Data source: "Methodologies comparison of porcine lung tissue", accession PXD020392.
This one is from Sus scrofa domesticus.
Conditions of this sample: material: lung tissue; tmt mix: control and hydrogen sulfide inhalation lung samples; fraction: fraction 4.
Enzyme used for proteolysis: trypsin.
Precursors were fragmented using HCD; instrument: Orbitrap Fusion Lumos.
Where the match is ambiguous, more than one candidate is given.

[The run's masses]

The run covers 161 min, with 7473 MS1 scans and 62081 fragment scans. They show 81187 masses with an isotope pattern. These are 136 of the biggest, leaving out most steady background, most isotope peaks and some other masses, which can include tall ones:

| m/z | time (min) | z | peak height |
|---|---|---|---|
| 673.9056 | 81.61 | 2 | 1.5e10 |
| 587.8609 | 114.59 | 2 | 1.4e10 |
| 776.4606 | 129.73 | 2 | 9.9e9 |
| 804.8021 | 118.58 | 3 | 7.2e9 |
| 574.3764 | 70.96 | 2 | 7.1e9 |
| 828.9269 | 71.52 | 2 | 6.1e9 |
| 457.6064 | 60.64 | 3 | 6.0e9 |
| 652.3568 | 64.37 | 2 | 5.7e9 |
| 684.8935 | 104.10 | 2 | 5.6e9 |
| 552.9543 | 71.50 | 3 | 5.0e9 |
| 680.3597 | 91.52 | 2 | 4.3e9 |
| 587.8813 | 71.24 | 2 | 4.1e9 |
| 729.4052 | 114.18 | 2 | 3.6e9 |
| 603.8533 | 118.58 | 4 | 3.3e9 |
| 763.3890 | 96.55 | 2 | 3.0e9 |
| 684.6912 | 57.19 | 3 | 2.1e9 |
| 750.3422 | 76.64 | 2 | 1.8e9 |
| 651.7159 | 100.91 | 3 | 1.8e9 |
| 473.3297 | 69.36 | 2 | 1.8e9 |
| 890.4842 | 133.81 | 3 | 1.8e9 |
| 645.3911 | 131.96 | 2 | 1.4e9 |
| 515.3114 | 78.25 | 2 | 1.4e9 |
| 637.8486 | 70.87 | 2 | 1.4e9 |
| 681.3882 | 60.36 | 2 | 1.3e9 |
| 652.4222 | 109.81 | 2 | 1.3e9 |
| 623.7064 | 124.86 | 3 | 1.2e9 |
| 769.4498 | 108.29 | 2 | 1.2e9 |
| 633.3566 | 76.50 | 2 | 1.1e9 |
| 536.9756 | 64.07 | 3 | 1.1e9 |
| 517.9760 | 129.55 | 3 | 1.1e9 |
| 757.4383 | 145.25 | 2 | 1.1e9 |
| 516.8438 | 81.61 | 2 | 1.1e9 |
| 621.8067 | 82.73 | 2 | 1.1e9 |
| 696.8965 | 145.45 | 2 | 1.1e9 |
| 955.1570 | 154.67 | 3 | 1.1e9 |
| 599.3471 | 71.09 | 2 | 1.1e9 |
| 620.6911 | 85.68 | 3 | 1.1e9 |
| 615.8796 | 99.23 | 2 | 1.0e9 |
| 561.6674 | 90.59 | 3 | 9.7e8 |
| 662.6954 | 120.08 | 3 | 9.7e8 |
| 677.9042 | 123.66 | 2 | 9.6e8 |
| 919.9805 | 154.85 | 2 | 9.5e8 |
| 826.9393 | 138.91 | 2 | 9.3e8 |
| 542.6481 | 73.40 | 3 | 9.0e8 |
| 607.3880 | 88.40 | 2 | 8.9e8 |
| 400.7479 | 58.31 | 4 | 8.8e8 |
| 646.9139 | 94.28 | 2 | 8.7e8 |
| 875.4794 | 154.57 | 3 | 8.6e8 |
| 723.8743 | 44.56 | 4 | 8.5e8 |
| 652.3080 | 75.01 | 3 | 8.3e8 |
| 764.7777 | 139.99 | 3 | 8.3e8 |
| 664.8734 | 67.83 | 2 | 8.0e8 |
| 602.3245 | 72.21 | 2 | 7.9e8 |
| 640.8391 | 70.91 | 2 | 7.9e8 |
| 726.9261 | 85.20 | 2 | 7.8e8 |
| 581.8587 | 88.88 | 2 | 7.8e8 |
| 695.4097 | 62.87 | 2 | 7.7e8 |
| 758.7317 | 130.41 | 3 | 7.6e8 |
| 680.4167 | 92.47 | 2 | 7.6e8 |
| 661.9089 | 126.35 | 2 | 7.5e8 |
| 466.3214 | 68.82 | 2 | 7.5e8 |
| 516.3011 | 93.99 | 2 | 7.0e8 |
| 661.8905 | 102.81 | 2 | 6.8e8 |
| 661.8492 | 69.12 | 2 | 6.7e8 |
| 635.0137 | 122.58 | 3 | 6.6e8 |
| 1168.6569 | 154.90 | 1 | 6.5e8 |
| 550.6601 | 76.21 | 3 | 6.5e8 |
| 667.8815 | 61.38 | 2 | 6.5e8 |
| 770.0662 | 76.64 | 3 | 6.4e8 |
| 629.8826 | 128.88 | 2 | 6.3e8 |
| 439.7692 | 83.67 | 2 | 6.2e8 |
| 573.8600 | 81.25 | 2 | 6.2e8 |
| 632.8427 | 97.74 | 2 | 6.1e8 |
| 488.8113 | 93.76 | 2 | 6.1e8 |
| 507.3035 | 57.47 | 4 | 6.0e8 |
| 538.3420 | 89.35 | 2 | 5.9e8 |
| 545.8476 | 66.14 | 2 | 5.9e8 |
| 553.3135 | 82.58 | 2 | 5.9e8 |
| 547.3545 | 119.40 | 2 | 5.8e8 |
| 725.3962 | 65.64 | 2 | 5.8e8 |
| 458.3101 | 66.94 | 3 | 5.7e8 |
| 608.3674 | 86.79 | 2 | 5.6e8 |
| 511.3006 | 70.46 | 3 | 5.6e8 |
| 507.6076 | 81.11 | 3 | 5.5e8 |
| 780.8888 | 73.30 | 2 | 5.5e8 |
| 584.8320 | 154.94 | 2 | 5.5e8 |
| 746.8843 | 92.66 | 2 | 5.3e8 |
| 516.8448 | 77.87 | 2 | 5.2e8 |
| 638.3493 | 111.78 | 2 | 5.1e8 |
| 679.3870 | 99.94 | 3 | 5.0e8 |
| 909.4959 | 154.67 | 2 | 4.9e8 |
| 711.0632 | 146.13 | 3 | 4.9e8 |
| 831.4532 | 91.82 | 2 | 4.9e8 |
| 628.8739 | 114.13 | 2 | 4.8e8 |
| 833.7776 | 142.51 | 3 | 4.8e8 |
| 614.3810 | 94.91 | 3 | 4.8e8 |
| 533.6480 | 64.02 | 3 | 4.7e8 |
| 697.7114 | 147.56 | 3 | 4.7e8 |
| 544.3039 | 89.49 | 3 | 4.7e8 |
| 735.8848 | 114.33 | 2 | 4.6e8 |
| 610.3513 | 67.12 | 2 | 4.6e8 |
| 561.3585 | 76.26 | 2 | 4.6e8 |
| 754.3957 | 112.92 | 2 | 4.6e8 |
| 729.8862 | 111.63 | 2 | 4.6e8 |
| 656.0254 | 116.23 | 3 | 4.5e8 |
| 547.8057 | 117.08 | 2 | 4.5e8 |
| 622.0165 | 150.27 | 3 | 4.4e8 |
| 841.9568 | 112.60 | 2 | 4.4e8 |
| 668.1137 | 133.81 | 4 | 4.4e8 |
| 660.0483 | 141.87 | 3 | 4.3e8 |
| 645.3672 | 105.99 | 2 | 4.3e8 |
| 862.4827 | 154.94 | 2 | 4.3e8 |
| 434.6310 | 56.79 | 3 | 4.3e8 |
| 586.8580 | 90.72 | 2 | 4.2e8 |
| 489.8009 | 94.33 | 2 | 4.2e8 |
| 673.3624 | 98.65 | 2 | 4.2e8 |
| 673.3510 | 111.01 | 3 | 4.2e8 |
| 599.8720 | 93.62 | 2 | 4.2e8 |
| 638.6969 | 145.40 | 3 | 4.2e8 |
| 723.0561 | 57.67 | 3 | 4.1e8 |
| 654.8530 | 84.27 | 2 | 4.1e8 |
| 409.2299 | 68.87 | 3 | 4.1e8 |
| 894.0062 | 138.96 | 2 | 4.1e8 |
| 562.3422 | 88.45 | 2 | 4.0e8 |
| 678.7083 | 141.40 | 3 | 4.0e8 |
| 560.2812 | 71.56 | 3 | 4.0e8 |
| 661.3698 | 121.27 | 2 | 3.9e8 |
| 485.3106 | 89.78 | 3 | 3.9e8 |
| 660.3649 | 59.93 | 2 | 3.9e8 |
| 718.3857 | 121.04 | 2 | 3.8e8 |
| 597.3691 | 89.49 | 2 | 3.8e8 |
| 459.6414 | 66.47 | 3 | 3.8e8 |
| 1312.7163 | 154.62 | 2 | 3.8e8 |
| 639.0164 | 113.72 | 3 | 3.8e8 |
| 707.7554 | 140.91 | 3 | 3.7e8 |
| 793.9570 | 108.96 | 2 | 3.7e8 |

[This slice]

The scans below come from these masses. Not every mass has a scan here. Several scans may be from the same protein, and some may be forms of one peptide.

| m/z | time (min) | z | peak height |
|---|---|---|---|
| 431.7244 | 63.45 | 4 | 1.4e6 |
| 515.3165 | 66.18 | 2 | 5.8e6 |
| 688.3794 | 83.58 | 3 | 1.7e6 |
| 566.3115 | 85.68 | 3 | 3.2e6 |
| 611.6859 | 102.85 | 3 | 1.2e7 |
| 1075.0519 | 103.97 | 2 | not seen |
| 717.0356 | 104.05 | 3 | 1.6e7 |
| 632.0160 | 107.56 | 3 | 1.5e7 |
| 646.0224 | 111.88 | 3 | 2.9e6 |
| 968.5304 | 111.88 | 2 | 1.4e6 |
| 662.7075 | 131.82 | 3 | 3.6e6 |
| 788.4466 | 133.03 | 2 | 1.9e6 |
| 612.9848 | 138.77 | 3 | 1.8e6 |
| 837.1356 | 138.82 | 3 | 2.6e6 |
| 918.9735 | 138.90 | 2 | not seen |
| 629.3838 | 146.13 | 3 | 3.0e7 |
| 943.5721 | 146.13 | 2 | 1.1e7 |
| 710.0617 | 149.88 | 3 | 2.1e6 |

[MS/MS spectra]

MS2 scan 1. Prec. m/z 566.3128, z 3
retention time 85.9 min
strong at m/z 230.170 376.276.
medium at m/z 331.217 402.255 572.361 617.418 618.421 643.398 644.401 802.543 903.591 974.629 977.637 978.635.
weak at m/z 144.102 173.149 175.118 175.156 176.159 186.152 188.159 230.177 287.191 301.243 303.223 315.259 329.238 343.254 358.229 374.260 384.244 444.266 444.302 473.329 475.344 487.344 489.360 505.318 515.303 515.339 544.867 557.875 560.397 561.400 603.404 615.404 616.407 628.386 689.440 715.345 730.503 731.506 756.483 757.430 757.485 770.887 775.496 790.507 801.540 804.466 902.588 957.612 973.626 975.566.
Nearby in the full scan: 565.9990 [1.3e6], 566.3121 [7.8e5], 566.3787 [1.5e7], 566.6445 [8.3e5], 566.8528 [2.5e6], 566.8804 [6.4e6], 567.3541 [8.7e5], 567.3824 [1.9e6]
Candidate: [+229.1629]-AM[+15.9949]DTDTLTQVK[+229.1629] (0.50); [+229.1629]-YLEDGEAEALK[+229.1629] at M+1 (0.20); anything else (0.30)
More than one sequence is compatible with the scan.
Fragment ions for the first candidate: {"y1+": 376.276, "y2+": 475.344, "y3+": 603.404, "b2-CH4SO+": 384.244, "b5-CH4SO+": 715.345, "cleaved tag": 230.170}
Likely co-fragmented peptide: [+229.1629]-TAIGALK[+229.1629], charge 2, m/z 566.38; its peaks: b2+ 402.255, y2+ 489.360, b3+ 515.339, y3+ 560.397, b4+ 572.361, y4+ 617.418, b5+ 643.398, y5+ 730.503, b6+ 756.483, y6+ 801.540

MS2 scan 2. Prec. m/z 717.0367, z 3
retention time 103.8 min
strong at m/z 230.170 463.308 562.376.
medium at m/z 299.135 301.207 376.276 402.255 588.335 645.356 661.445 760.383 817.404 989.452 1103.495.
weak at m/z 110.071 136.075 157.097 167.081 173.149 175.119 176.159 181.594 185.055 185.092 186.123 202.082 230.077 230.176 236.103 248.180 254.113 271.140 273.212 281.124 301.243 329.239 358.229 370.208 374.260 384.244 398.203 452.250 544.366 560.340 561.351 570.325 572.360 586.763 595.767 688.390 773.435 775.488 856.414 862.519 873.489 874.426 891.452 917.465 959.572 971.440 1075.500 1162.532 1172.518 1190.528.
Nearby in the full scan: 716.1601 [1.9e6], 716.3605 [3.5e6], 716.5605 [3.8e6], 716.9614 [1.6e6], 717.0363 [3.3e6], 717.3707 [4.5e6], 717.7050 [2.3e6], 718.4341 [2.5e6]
Candidate: [+229.1629]-ATWGDGGDNSPSNVVSK[+229.1629] (0.99)
Fragment ions: {"y1+": 376.276, "y2+": 463.308, "y3+": 562.376, "y4+": 661.445, "y5+": 775.488, "y6+": 862.519, "y7+": 959.572, "b1+": 301.207, "b2+": 402.255, "b3+": 588.335, "b4+": 645.356, "b5+": 760.383, "b6+": 817.404, "b7+": 874.426, "b8+": 989.452, "b9+": 1103.495, "b10+": 1190.528, "y3-H2O+": 544.366, "b2-H2O+": 384.244, "b3-H2O+": 570.325, "b7-H2O+": 856.414, "b8-H2O+": 971.440, "b10-H2O+": 1172.518, "a1+": 273.212, "a2+": 374.260, "a3+": 560.340, "a9+": 1075.500, "a10+": 1162.532, "int. SP-CO": 157.097, "int. SP-H2O": 167.081, "int. SP": 185.092, "int. NS": 202.082, "int. DN": 230.077, "int. NSP-H2O": 281.124, "int. NSP": 299.135, "int. PSNV": 398.203, "cleaved tag": 230.170}

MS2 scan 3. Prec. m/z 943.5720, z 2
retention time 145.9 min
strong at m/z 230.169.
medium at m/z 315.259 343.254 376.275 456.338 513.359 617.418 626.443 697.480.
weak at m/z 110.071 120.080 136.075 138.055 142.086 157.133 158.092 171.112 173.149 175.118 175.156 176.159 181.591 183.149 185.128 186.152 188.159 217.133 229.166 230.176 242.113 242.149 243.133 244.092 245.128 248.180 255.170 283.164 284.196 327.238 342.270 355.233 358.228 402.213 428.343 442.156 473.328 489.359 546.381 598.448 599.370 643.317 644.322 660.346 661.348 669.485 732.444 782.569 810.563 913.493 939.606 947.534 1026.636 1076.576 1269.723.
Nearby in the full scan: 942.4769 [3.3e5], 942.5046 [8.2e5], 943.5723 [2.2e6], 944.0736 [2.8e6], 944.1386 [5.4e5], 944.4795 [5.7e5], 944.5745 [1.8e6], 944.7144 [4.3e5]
Candidate: [+229.1629]-ILGLAIESQDAGIK[+229.1629] (0.99)
Fragment ions: {"y1+": 376.275, "y2+": 489.359, "y3+": 546.381, "y4+": 617.418, "y5+": 732.444, "y7+": 947.534, "y8+": 1076.576, "b1+": 343.254, "b2+": 456.338, "b3+": 513.359, "b4+": 626.443, "b5+": 697.480, "b6+": 810.563, "b7+": 939.606, "b8+": 1026.636, "b10+": 1269.723, "a1+": 315.259, "a2+": 428.343, "a4+": 598.448, "a5+": 669.485, "a6+": 782.569, "int. LA-CO": 157.133, "int. LG": 171.112, "int. LA": 185.128, "int. GLA": 242.149, "int. IE": 243.133, "int. QD": 244.092, "int. LGL": 284.196, "int. LGLA": 355.233, "cleaved tag": 230.169}

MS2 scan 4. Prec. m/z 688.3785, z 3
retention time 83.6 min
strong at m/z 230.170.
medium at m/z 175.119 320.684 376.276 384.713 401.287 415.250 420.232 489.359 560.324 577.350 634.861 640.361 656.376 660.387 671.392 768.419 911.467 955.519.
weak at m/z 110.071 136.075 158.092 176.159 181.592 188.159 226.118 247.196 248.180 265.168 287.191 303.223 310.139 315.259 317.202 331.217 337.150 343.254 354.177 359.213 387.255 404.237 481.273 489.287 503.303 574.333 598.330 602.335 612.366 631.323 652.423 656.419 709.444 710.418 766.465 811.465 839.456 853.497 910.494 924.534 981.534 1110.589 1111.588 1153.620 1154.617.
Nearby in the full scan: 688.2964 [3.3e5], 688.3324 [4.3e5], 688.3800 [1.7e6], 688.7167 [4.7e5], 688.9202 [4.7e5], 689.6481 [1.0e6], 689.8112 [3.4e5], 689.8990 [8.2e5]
Candidate: [+229.1629]-GQPQQAATGAASGGYIK[+229.1629] (0.99)
Fragment ions: {"y1+": 376.276, "y2+": 489.359, "y3+": 652.423, "y4+": 709.444, "y5+": 766.465, "y6+": 853.497, "y7+": 924.534, "b1+": 287.191, "b2+": 415.250, "b4+": 640.361, "b5+": 768.419, "b6+": 839.456, "b7+": 910.494, "y8-H2O++": 489.287, "a2+": 387.255, "a4+": 612.366, "a6+": 811.465, "int. QPQ": 354.177, "immonium Y": 136.075, "cleaved tag": 230.170}

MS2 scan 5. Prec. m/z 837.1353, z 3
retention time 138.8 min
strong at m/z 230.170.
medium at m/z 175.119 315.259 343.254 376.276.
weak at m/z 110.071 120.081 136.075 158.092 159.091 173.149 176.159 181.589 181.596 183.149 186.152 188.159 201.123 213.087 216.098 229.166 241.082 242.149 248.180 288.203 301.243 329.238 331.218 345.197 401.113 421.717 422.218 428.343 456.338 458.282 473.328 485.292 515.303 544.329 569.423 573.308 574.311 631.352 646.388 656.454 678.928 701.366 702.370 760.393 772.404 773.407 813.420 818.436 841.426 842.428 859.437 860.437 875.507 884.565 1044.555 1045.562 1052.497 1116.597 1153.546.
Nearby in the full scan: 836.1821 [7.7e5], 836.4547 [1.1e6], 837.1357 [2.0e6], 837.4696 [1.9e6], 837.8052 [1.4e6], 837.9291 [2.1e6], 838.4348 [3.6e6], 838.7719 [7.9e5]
Candidate: [+229.1629]-LILSLDK[+229.1629]DTYEETGLQGR (0.99)
Fragment ions: {"y1+": 175.119, "y6+": 631.352, "y7+": 760.393, "y9+": 1052.497, "y10+": 1153.546, "y12++": 813.420, "b1+": 343.254, "b2+": 456.338, "b3+": 569.423, "b4+": 656.454, "b6+": 884.565, "b8++": 678.928, "b11++": 875.507, "y1-NH3+": 158.092, "a1+": 315.259, "a2+": 428.343, "immonium Y": 136.075, "cleaved tag": 230.170}

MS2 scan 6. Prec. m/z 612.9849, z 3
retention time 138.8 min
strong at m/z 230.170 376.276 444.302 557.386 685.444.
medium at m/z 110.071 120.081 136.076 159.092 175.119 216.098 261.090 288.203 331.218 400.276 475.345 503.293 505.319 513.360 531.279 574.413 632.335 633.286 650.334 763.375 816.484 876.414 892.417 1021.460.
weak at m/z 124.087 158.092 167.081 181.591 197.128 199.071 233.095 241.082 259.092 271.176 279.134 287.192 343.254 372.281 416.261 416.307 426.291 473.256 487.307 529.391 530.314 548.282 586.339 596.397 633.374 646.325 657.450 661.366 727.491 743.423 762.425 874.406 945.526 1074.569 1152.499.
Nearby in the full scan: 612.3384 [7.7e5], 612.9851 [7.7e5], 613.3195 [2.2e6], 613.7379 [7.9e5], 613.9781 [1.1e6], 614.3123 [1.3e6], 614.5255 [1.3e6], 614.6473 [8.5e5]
Candidate: [+229.1629]-TLLQMEEMESQIR (0.99)
Fragment ions: {"y1+": 175.119, "y2+": 288.203, "y3+": 416.261, "y4+": 503.293, "y5+": 632.335, "y6+": 763.375, "y7+": 892.417, "y8+": 1021.460, "y9+": 1152.499, "b1+": 331.218, "b2+": 444.302, "b3+": 557.386, "b4+": 685.444, "b5+": 816.484, "b6+": 945.526, "b7+": 1074.569, "y1-NH3+": 158.092, "y2-NH3+": 271.176, "y7-H2O+": 874.406, "b2-H2O+": 426.291, "a2+": 416.307, "a3+": 529.391, "a4+": 657.450, "int. SQ": 216.098, "int. ME-CO": 233.095, "int. EE-H2O": 241.082, "int. EE": 259.092, "int. ME": 261.090, "cleaved tag": 230.170}

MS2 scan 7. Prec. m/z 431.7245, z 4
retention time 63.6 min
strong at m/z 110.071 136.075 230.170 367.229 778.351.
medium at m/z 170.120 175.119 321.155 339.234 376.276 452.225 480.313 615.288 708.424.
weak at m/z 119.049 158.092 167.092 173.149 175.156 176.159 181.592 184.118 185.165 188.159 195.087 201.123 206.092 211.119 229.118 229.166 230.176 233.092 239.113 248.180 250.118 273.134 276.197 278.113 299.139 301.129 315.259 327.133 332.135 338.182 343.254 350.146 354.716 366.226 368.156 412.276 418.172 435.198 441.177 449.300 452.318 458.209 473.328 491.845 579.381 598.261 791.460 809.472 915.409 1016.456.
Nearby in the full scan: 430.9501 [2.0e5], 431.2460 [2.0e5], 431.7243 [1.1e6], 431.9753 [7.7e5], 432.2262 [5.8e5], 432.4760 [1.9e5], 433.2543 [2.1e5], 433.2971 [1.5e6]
Candidate: [+229.1629]-HIVETHYYNYR (0.99)
Fragment ions: {"y1+": 175.119, "y2+": 338.182, "y3+": 452.225, "y4+": 615.288, "y5+": 778.351, "y6+": 915.409, "y6++": 458.209, "y7+": 1016.456, "b1+": 367.229, "b1++": 184.118, "b2+": 480.313, "b3+": 579.381, "b4+": 708.424, "b4++": 354.716, "b5+": 809.472, "y1-NH3+": 158.092, "y2-NH3+": 321.155, "y3-NH3+": 435.198, "y4-NH3+": 598.261, "b5-H2O+": 791.460, "a1+": 339.234, "a2+": 452.318, "int. VE-CO": 201.123, "int. TH-CO": 211.119, "int. VE": 229.118, "int. TH": 239.113, "int. YN-CO": 250.118, "int. HY-CO": 273.134, "int. YN": 278.113, "int. YY-CO": 299.139, "int. HY": 301.129, "int. YY": 327.133, "int. ETH-H2O": 350.146, "int. ETH": 368.156, "int. YYN": 441.177, "immonium H": 110.071, "immonium Y": 136.075, "cleaved tag": 230.170}

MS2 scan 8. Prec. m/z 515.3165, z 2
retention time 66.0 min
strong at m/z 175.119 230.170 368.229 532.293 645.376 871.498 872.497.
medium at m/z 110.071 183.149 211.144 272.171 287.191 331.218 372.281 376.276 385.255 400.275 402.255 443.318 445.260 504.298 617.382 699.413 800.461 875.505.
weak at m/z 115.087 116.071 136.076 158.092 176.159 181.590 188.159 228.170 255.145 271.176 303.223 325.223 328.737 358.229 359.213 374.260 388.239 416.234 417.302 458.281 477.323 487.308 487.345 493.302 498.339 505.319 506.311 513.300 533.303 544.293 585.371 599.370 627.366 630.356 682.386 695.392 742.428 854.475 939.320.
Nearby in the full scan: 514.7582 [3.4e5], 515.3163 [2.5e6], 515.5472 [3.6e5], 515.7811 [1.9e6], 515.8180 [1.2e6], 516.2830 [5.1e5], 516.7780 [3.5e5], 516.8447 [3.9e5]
Candidate: [+229.1629]-TNSLPLR (0.85); [+229.1629]-TNSLPIR (0.10)
I/L variants: identical fragment masses.
Fragment ions for the first candidate: {"y1+": 175.119, "y3+": 385.255, "y4+": 498.339, "y5+": 585.371, "y6+": 699.413, "b1+": 331.218, "b2+": 445.260, "b3+": 532.293, "b4+": 645.376, "b5+": 742.428, "y1-NH3+": 158.092, "y2-NH3+": 271.176, "y3-NH3+": 368.229, "y6-NH3+": 682.386, "b4-H2O+": 627.366, "a1+": 303.223, "a3+": 504.298, "a4+": 617.382, "prec-H2O++": 506.311, "int. LP-CO": 183.149, "int. LP": 211.144, "cleaved tag": 230.170}

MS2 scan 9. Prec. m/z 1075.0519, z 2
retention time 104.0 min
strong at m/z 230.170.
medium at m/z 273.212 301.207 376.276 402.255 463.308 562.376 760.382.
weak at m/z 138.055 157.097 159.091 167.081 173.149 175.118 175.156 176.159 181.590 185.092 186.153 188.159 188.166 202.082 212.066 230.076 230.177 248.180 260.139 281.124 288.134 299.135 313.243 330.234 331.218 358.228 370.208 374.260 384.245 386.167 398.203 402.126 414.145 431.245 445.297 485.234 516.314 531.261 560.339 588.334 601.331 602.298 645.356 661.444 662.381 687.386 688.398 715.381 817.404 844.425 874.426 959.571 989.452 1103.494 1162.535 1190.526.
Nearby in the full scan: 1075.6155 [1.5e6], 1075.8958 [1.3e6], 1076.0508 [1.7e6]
Same neutral mass as scan 2, in a different charge state and at about the same time. Recurring here: that scan's b8+, b9+, b10+, y1+, y2+, y3+, y4+ and y7+.
Candidate: [+229.1629]-ATWGDGGDNSPSNVVSK[+229.1629] (0.99)
Fragment ions: {"y1+": 376.276, "y2+": 463.308, "y3+": 562.376, "y4+": 661.444, "y7+": 959.571, "b1+": 301.207, "b2+": 402.255, "b3+": 588.334, "b4+": 645.356, "b5+": 760.382, "b6+": 817.404, "b7+": 874.426, "b8+": 989.452, "b9+": 1103.494, "b10+": 1190.526, "y2-H2O+": 445.297, "b2-H2O+": 384.245, "a1+": 273.212, "a2+": 374.260, "a3+": 560.339, "a10+": 1162.535, "int. SP-CO": 157.097, "int. SP-H2O": 167.081, "int. SP": 185.092, "int. NS": 202.082, "int. DN": 230.076, "int. TW-CO": 260.139, "int. NSP-H2O": 281.124, "int. TW": 288.134, "int. NSP": 299.135, "int. NSPS": 386.167, "int. PSNV": 398.203, "immonium W": 159.091, "cleaved tag": 230.170}

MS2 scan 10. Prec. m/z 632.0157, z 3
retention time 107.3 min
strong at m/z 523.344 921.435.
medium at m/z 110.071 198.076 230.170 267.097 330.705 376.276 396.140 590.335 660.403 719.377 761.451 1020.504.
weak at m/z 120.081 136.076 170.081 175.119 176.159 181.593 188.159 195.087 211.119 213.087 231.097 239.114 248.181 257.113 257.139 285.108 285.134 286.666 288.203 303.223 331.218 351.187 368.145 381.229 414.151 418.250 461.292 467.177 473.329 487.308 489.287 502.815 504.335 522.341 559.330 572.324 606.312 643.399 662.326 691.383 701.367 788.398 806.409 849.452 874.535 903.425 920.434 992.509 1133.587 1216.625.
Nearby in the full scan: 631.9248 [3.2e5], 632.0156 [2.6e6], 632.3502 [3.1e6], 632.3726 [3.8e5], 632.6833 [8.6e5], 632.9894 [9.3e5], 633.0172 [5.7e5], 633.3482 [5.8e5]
Candidate: [+229.1629]-TSATESDVLTHFK[+229.1629] (0.99)
Fragment ions: {"y1+": 376.276, "y2+": 523.344, "y3+": 660.403, "y3++": 330.705, "y4+": 761.451, "y4++": 381.229, "y5+": 874.535, "y6++": 487.308, "b1+": 331.218, "b2+": 418.250, "b3+": 489.287, "b4+": 590.335, "b5+": 719.377, "b6+": 806.409, "b7+": 921.435, "b8+": 1020.504, "b9+": 1133.587, "b4-H2O+": 572.324, "b5-H2O+": 701.367, "b6-H2O+": 788.398, "b7-H2O+": 903.425, "b10-H2O+": 1216.625, "a1+": 303.223, "a3+": 461.292, "a5+": 691.383, "a8+": 992.509, "int. TH-CO": 211.119, "int. TE-H2O": 213.087, "int. TE": 231.097, "int. TH": 239.114, "int. HF-CO": 257.139, "int. HF": 285.134, "immonium H": 110.071, "immonium F": 120.081, "cleaved tag": 230.170}

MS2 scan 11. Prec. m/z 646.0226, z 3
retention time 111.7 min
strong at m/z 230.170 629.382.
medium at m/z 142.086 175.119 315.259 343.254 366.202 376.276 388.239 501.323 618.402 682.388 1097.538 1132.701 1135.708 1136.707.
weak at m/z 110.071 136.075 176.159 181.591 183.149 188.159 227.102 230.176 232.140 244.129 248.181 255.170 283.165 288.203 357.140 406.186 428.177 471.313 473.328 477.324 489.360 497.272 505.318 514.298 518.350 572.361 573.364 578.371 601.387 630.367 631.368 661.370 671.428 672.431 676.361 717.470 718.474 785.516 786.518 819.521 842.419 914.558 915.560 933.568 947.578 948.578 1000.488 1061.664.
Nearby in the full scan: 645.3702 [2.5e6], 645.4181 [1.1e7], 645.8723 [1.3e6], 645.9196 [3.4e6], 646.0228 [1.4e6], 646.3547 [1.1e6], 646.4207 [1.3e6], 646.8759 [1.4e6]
Candidate: [+229.1629]-GTLQPLPGTC[+57.0215]PAPEIR (0.99)
Fragment ions: {"y1+": 175.119, "y2+": 288.203, "y4+": 514.298, "y6+": 682.388, "y7+": 842.419, "y9+": 1000.488, "y10+": 1097.538, "b2+": 388.239, "b3+": 501.323, "b4+": 629.382, "y4-NH3+": 497.272, "a3+": 473.328, "a4+": 601.387, "cleaved tag": 230.170}
Likely co-fragmented peptide: [+229.1629]-LQTVLEK[+229.1629], charge 2, m/z 644.92; its peaks: y1+ 376.276, b2+ 471.313, y2+ 505.318, b3+ 572.361, y3+ 618.402, b4+ 671.428, y4+ 717.470

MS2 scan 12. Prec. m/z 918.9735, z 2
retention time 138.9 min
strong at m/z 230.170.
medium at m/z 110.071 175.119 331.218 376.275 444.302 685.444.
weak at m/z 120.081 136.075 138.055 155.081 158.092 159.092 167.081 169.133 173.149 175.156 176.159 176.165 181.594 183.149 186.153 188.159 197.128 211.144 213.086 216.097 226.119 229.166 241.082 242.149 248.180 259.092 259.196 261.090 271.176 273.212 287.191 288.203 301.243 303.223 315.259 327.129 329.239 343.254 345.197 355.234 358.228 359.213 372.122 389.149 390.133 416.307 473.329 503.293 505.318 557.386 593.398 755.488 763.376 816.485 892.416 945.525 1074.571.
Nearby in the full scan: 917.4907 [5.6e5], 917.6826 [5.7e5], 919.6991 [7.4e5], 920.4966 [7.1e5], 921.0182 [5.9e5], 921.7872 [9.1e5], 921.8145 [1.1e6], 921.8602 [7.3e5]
Same neutral mass as scan 6, in a different charge state and at about the same time. Shared peaks include that scan's b5+, b6+, b7+, y1+, y2+, y4+, y6+ and y7+.
Candidate: [+229.1629]-TLLQMEEMESQIR (0.99)
Fragment ions: {"y1+": 175.119, "y2+": 288.203, "y4+": 503.293, "y6+": 763.376, "y7+": 892.416, "b1+": 331.218, "b2+": 444.302, "b3+": 557.386, "b4+": 685.444, "b5+": 816.485, "b6+": 945.525, "b7+": 1074.571, "y1-NH3+": 158.092, "y2-NH3+": 271.176, "a1+": 303.223, "a2+": 416.307, "int. LLQ": 355.234, "int. MEE-H2O": 372.122, "int. QME": 389.149, "int. MEE": 390.133, "cleaved tag": 230.170}

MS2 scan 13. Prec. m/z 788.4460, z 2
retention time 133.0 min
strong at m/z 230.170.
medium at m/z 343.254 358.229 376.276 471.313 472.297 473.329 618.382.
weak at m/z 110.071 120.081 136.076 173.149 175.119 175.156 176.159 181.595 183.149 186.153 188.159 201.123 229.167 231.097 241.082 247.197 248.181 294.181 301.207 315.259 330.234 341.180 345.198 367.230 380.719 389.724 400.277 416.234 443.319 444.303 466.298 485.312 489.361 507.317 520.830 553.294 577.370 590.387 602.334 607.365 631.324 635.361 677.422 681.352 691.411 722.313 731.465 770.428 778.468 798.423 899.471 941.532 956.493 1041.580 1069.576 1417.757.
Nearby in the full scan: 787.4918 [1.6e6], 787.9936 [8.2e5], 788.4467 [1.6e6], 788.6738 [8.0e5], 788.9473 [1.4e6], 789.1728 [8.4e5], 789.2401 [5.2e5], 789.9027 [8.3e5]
Candidate: [+229.1629]-LEYYTGIMK[+229.1629] (0.99)
Fragment ions: {"y1+": 376.276, "y2+": 507.317, "y4+": 677.422, "y5+": 778.468, "y6+": 941.532, "b1+": 343.254, "b2+": 472.297, "b3+": 635.361, "b4+": 798.423, "b5+": 899.471, "b6+": 956.493, "b7+": 1069.576, "a1+": 315.259, "a2+": 444.303, "a3+": 607.365, "a4+": 770.428, "a7+": 1041.580, "immonium Y": 136.076, "cleaved tag": 230.170}

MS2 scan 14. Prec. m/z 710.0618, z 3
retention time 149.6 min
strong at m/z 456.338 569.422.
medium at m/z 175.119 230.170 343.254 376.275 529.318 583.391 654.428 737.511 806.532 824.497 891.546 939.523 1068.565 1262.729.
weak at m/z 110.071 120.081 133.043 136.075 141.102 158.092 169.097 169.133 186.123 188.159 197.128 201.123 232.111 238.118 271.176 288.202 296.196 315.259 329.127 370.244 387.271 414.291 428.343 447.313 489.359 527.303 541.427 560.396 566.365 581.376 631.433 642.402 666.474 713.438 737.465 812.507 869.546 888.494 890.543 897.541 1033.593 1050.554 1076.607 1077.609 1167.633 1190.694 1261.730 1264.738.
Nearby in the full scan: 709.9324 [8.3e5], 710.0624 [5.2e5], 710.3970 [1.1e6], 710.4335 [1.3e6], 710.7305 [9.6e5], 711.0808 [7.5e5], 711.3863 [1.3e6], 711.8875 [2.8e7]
Candidate: [+229.1629]-LLLPAC[+57.0215]VEDSM[+15.9949]APVVLR (0.99)
Fragment ions: {"y1+": 175.119, "y2+": 288.202, "y3+": 387.271, "y5+": 583.391, "y6+": 654.428, "y8+": 888.494, "b1+": 343.254, "b2+": 456.338, "b3+": 569.422, "b4+": 666.474, "b5+": 737.511, "b6+": 897.541, "y1-NH3+": 158.092, "y2-NH3+": 271.176, "y3-NH3+": 370.244, "y5-NH3+": 566.365, "y7-CH4SO+": 737.465, "y8-CH4SO+": 824.497, "y9-CH4SO+": 939.523, "y10-CH4SO+": 1068.565, "y11-CH4SO+": 1167.633, "a1+": 315.259, "a2+": 428.343, "a3+": 541.427, "a6+": 869.546, "int. PA-CO": 141.102, "int. PA": 169.097, "int. PV-CO": 169.133, "int. PV": 197.128, "int. PVV": 296.196, "int. PAC[+57.0215]": 329.127, "immonium C(cam)": 133.043, "cleaved tag": 230.170}

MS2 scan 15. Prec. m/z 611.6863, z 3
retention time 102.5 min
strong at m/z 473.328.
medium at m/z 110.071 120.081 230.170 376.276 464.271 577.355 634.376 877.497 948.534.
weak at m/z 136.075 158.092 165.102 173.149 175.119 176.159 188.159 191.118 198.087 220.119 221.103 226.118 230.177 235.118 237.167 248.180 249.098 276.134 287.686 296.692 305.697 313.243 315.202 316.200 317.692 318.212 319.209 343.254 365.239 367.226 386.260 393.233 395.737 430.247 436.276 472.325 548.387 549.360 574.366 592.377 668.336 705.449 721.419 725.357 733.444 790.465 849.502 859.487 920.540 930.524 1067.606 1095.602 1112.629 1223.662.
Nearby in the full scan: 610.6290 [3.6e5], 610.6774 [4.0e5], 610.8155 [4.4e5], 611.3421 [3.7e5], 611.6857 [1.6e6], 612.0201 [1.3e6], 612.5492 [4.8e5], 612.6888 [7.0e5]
Candidate: [+229.1629]-YAIGVGSAFQHPK[+229.1629] (0.99)
Fragment ions: {"y1+": 376.276, "y2+": 473.328, "y2++": 237.167, "y3++": 305.697, "b1+": 393.233, "b2+": 464.271, "b3+": 577.355, "b4+": 634.376, "b5+": 733.444, "b6+": 790.465, "b7+": 877.497, "b8+": 948.534, "b9+": 1095.602, "b10+": 1223.662, "y3-H2O+": 592.377, "y4-NH3+": 721.419, "b7-H2O+": 859.487, "b8-H2O+": 930.524, "a1+": 365.239, "a2+": 436.276, "a3+": 549.360, "a5+": 705.449, "a7+": 849.502, "a8+": 920.540, "a9+": 1067.606, "int. HP": 235.118, "int. FQ": 276.134, "immonium H": 110.071, "immonium F": 120.081, "immonium Y": 136.075, "cleaved tag": 230.170}

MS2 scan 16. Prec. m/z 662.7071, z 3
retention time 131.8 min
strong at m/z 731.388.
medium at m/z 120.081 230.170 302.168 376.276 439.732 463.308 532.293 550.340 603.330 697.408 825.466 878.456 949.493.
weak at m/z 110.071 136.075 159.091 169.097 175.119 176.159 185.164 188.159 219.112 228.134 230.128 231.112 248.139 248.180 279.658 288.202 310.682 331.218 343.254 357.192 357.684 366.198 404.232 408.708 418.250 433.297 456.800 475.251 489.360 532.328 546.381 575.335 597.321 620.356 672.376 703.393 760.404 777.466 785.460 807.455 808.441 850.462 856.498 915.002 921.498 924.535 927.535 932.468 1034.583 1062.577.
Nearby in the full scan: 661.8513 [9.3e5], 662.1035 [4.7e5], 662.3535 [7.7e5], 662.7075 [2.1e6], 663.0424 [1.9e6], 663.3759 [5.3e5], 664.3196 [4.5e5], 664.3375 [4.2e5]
Candidate: [+229.1629]-TSNAQFALVQFSSK[+229.1629] (0.99)
Fragment ions: {"y1+": 376.276, "y2+": 463.308, "y3+": 550.340, "y4+": 697.408, "y5+": 825.466, "y6+": 924.535, "b1+": 331.218, "b2+": 418.250, "b3+": 532.293, "b4+": 603.330, "b5+": 731.388, "b6+": 878.456, "b7+": 949.493, "b8+": 1062.577, "y3-H2O+": 532.328, "y5-H2O+": 807.455, "y5-NH3+": 808.441, "y5-H2O++": 404.232, "b7-NH3+": 932.468, "a4+": 575.335, "a5+": 703.393, "a6+": 850.462, "a7+": 921.498, "a8+": 1034.583, "int. FA": 219.112, "int. VQ": 228.134, "immonium F": 120.081, "cleaved tag": 230.170}

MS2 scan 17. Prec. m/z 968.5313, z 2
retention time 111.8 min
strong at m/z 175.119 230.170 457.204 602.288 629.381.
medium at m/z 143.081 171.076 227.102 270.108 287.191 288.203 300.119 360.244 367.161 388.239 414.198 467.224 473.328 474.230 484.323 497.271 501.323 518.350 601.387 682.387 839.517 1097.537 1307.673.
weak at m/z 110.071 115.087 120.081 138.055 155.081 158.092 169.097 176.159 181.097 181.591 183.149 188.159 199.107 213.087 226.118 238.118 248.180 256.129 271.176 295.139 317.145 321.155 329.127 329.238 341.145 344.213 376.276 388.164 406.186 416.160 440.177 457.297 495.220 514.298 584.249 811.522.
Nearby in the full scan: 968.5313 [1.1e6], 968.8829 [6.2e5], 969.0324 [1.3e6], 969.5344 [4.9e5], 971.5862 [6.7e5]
The same neutral mass as scan 11, in a different charge state and at about the same time. Shared peaks include scan 11's b2+, b3+, b4+, y1+, y2+, y4+, y6+ and y10+.
Candidate: [+229.1629]-GTLQPLPGTC[+57.0215]PAPEIR (0.99)
Fragment ions: {"y1+": 175.119, "y2+": 288.203, "y4+": 514.298, "y6+": 682.387, "y10+": 1097.537, "y12+": 1307.673, "b1+": 287.191, "b2+": 388.239, "b3+": 501.323, "b4+": 629.381, "b6+": 839.517, "y1-NH3+": 158.092, "y2-NH3+": 271.176, "y4-NH3+": 497.271, "a2+": 360.244, "a3+": 473.328, "a4+": 601.387, "a6+": 811.522, "int. PGT-H2O": 238.118, "int. PGT": 256.129, "int. C[+57.0215]PA": 329.127, "int. PGTC[+57.0215]": 416.160, "int. PGTC[+57.0215]PA": 584.249, "cleaved tag": 230.170}

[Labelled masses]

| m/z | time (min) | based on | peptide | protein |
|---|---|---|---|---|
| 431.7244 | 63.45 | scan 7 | [+229.1629]-HIVETHYYNYR | RPP40 |
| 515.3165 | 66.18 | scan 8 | [+229.1629]-TNSLPLR | PLXND1 |
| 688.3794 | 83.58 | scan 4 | [+229.1629]-GQPQQAATGAASGGYIK[+229.1629] | SNAP23 |
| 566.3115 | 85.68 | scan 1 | [+229.1629]-AM[+15.9949]DTDTLTQVK[+229.1629] (only a guess) | PLXND1, if the peptide is right |
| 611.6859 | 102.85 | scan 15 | [+229.1629]-YAIGVGSAFQHPK[+229.1629] | Integrin alpha-X isoform 2 (A0A481B4Y3) |
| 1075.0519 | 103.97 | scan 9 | [+229.1629]-ATWGDGGDNSPSNVVSK[+229.1629] | SNAP23 |
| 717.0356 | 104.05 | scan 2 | [+229.1629]-ATWGDGGDNSPSNVVSK[+229.1629] | SNAP23 |
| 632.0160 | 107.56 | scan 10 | [+229.1629]-TSATESDVLTHFK[+229.1629] | Integrin alpha-X isoform 2 (A0A481B4Y3) |
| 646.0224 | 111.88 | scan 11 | [+229.1629]-GTLQPLPGTC[+57.0215]PAPEIR | PLXND1 |
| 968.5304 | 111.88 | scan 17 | [+229.1629]-GTLQPLPGTC[+57.0215]PAPEIR | PLXND1 |
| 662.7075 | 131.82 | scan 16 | [+229.1629]-TSNAQFALVQFSSK[+229.1629] | Integrin alpha-X isoform 2 (A0A481B4Y3) |
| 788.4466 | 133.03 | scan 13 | [+229.1629]-LEYYTGIMK[+229.1629] | PLXND1 |
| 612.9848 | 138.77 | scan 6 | [+229.1629]-TLLQMEEMESQIR | PLXND1 |
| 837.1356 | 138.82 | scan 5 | [+229.1629]-LILSLDK[+229.1629]DTYEETGLQGR | RPP40 |
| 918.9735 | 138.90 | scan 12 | [+229.1629]-TLLQMEEMESQIR | PLXND1 |
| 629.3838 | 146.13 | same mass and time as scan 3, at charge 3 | [+229.1629]-ILGLAIESQDAGIK[+229.1629] | SNAP23 |
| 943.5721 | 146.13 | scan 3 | [+229.1629]-ILGLAIESQDAGIK[+229.1629] | SNAP23 |
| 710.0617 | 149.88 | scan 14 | [+229.1629]-LLLPAC[+57.0215]VEDSM[+15.9949]APVVLR | Integrin alpha-X isoform 2 (A0A481B4Y3) |

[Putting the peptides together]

- Scans 2, 3, 4 and 9: 3 peptides of Synaptosomal-associated protein (SNAP23, A0A287AHK8). These scans cover residues 27-40, 112-128 and 136-152 of its 222 residues.
- Scans 5 and 7: 2 peptides of Uncharacterized protein (RPP40, A0A8D1UFC1). These scans cover residues 57-67 and 141-158 of its 389 residues.
- Scans 6, 8, 11, 12, 13 and 17: 4 peptides of Plexin-D1 (PLXND1, A0A8D1BFT2). These scans cover residues 880-895, 1308-1320, 1457-1465 and 1765-1771 of its 1943 residues. Scan 1 may belong here too.
- Scans 10, 14, 15 and 16: 4 peptides of Integrin alpha-X isoform 2 (A0A481B4Y3). These scans cover residues 191-204, 292-304, 721-737 and 1007-1019 of its 1165 residues.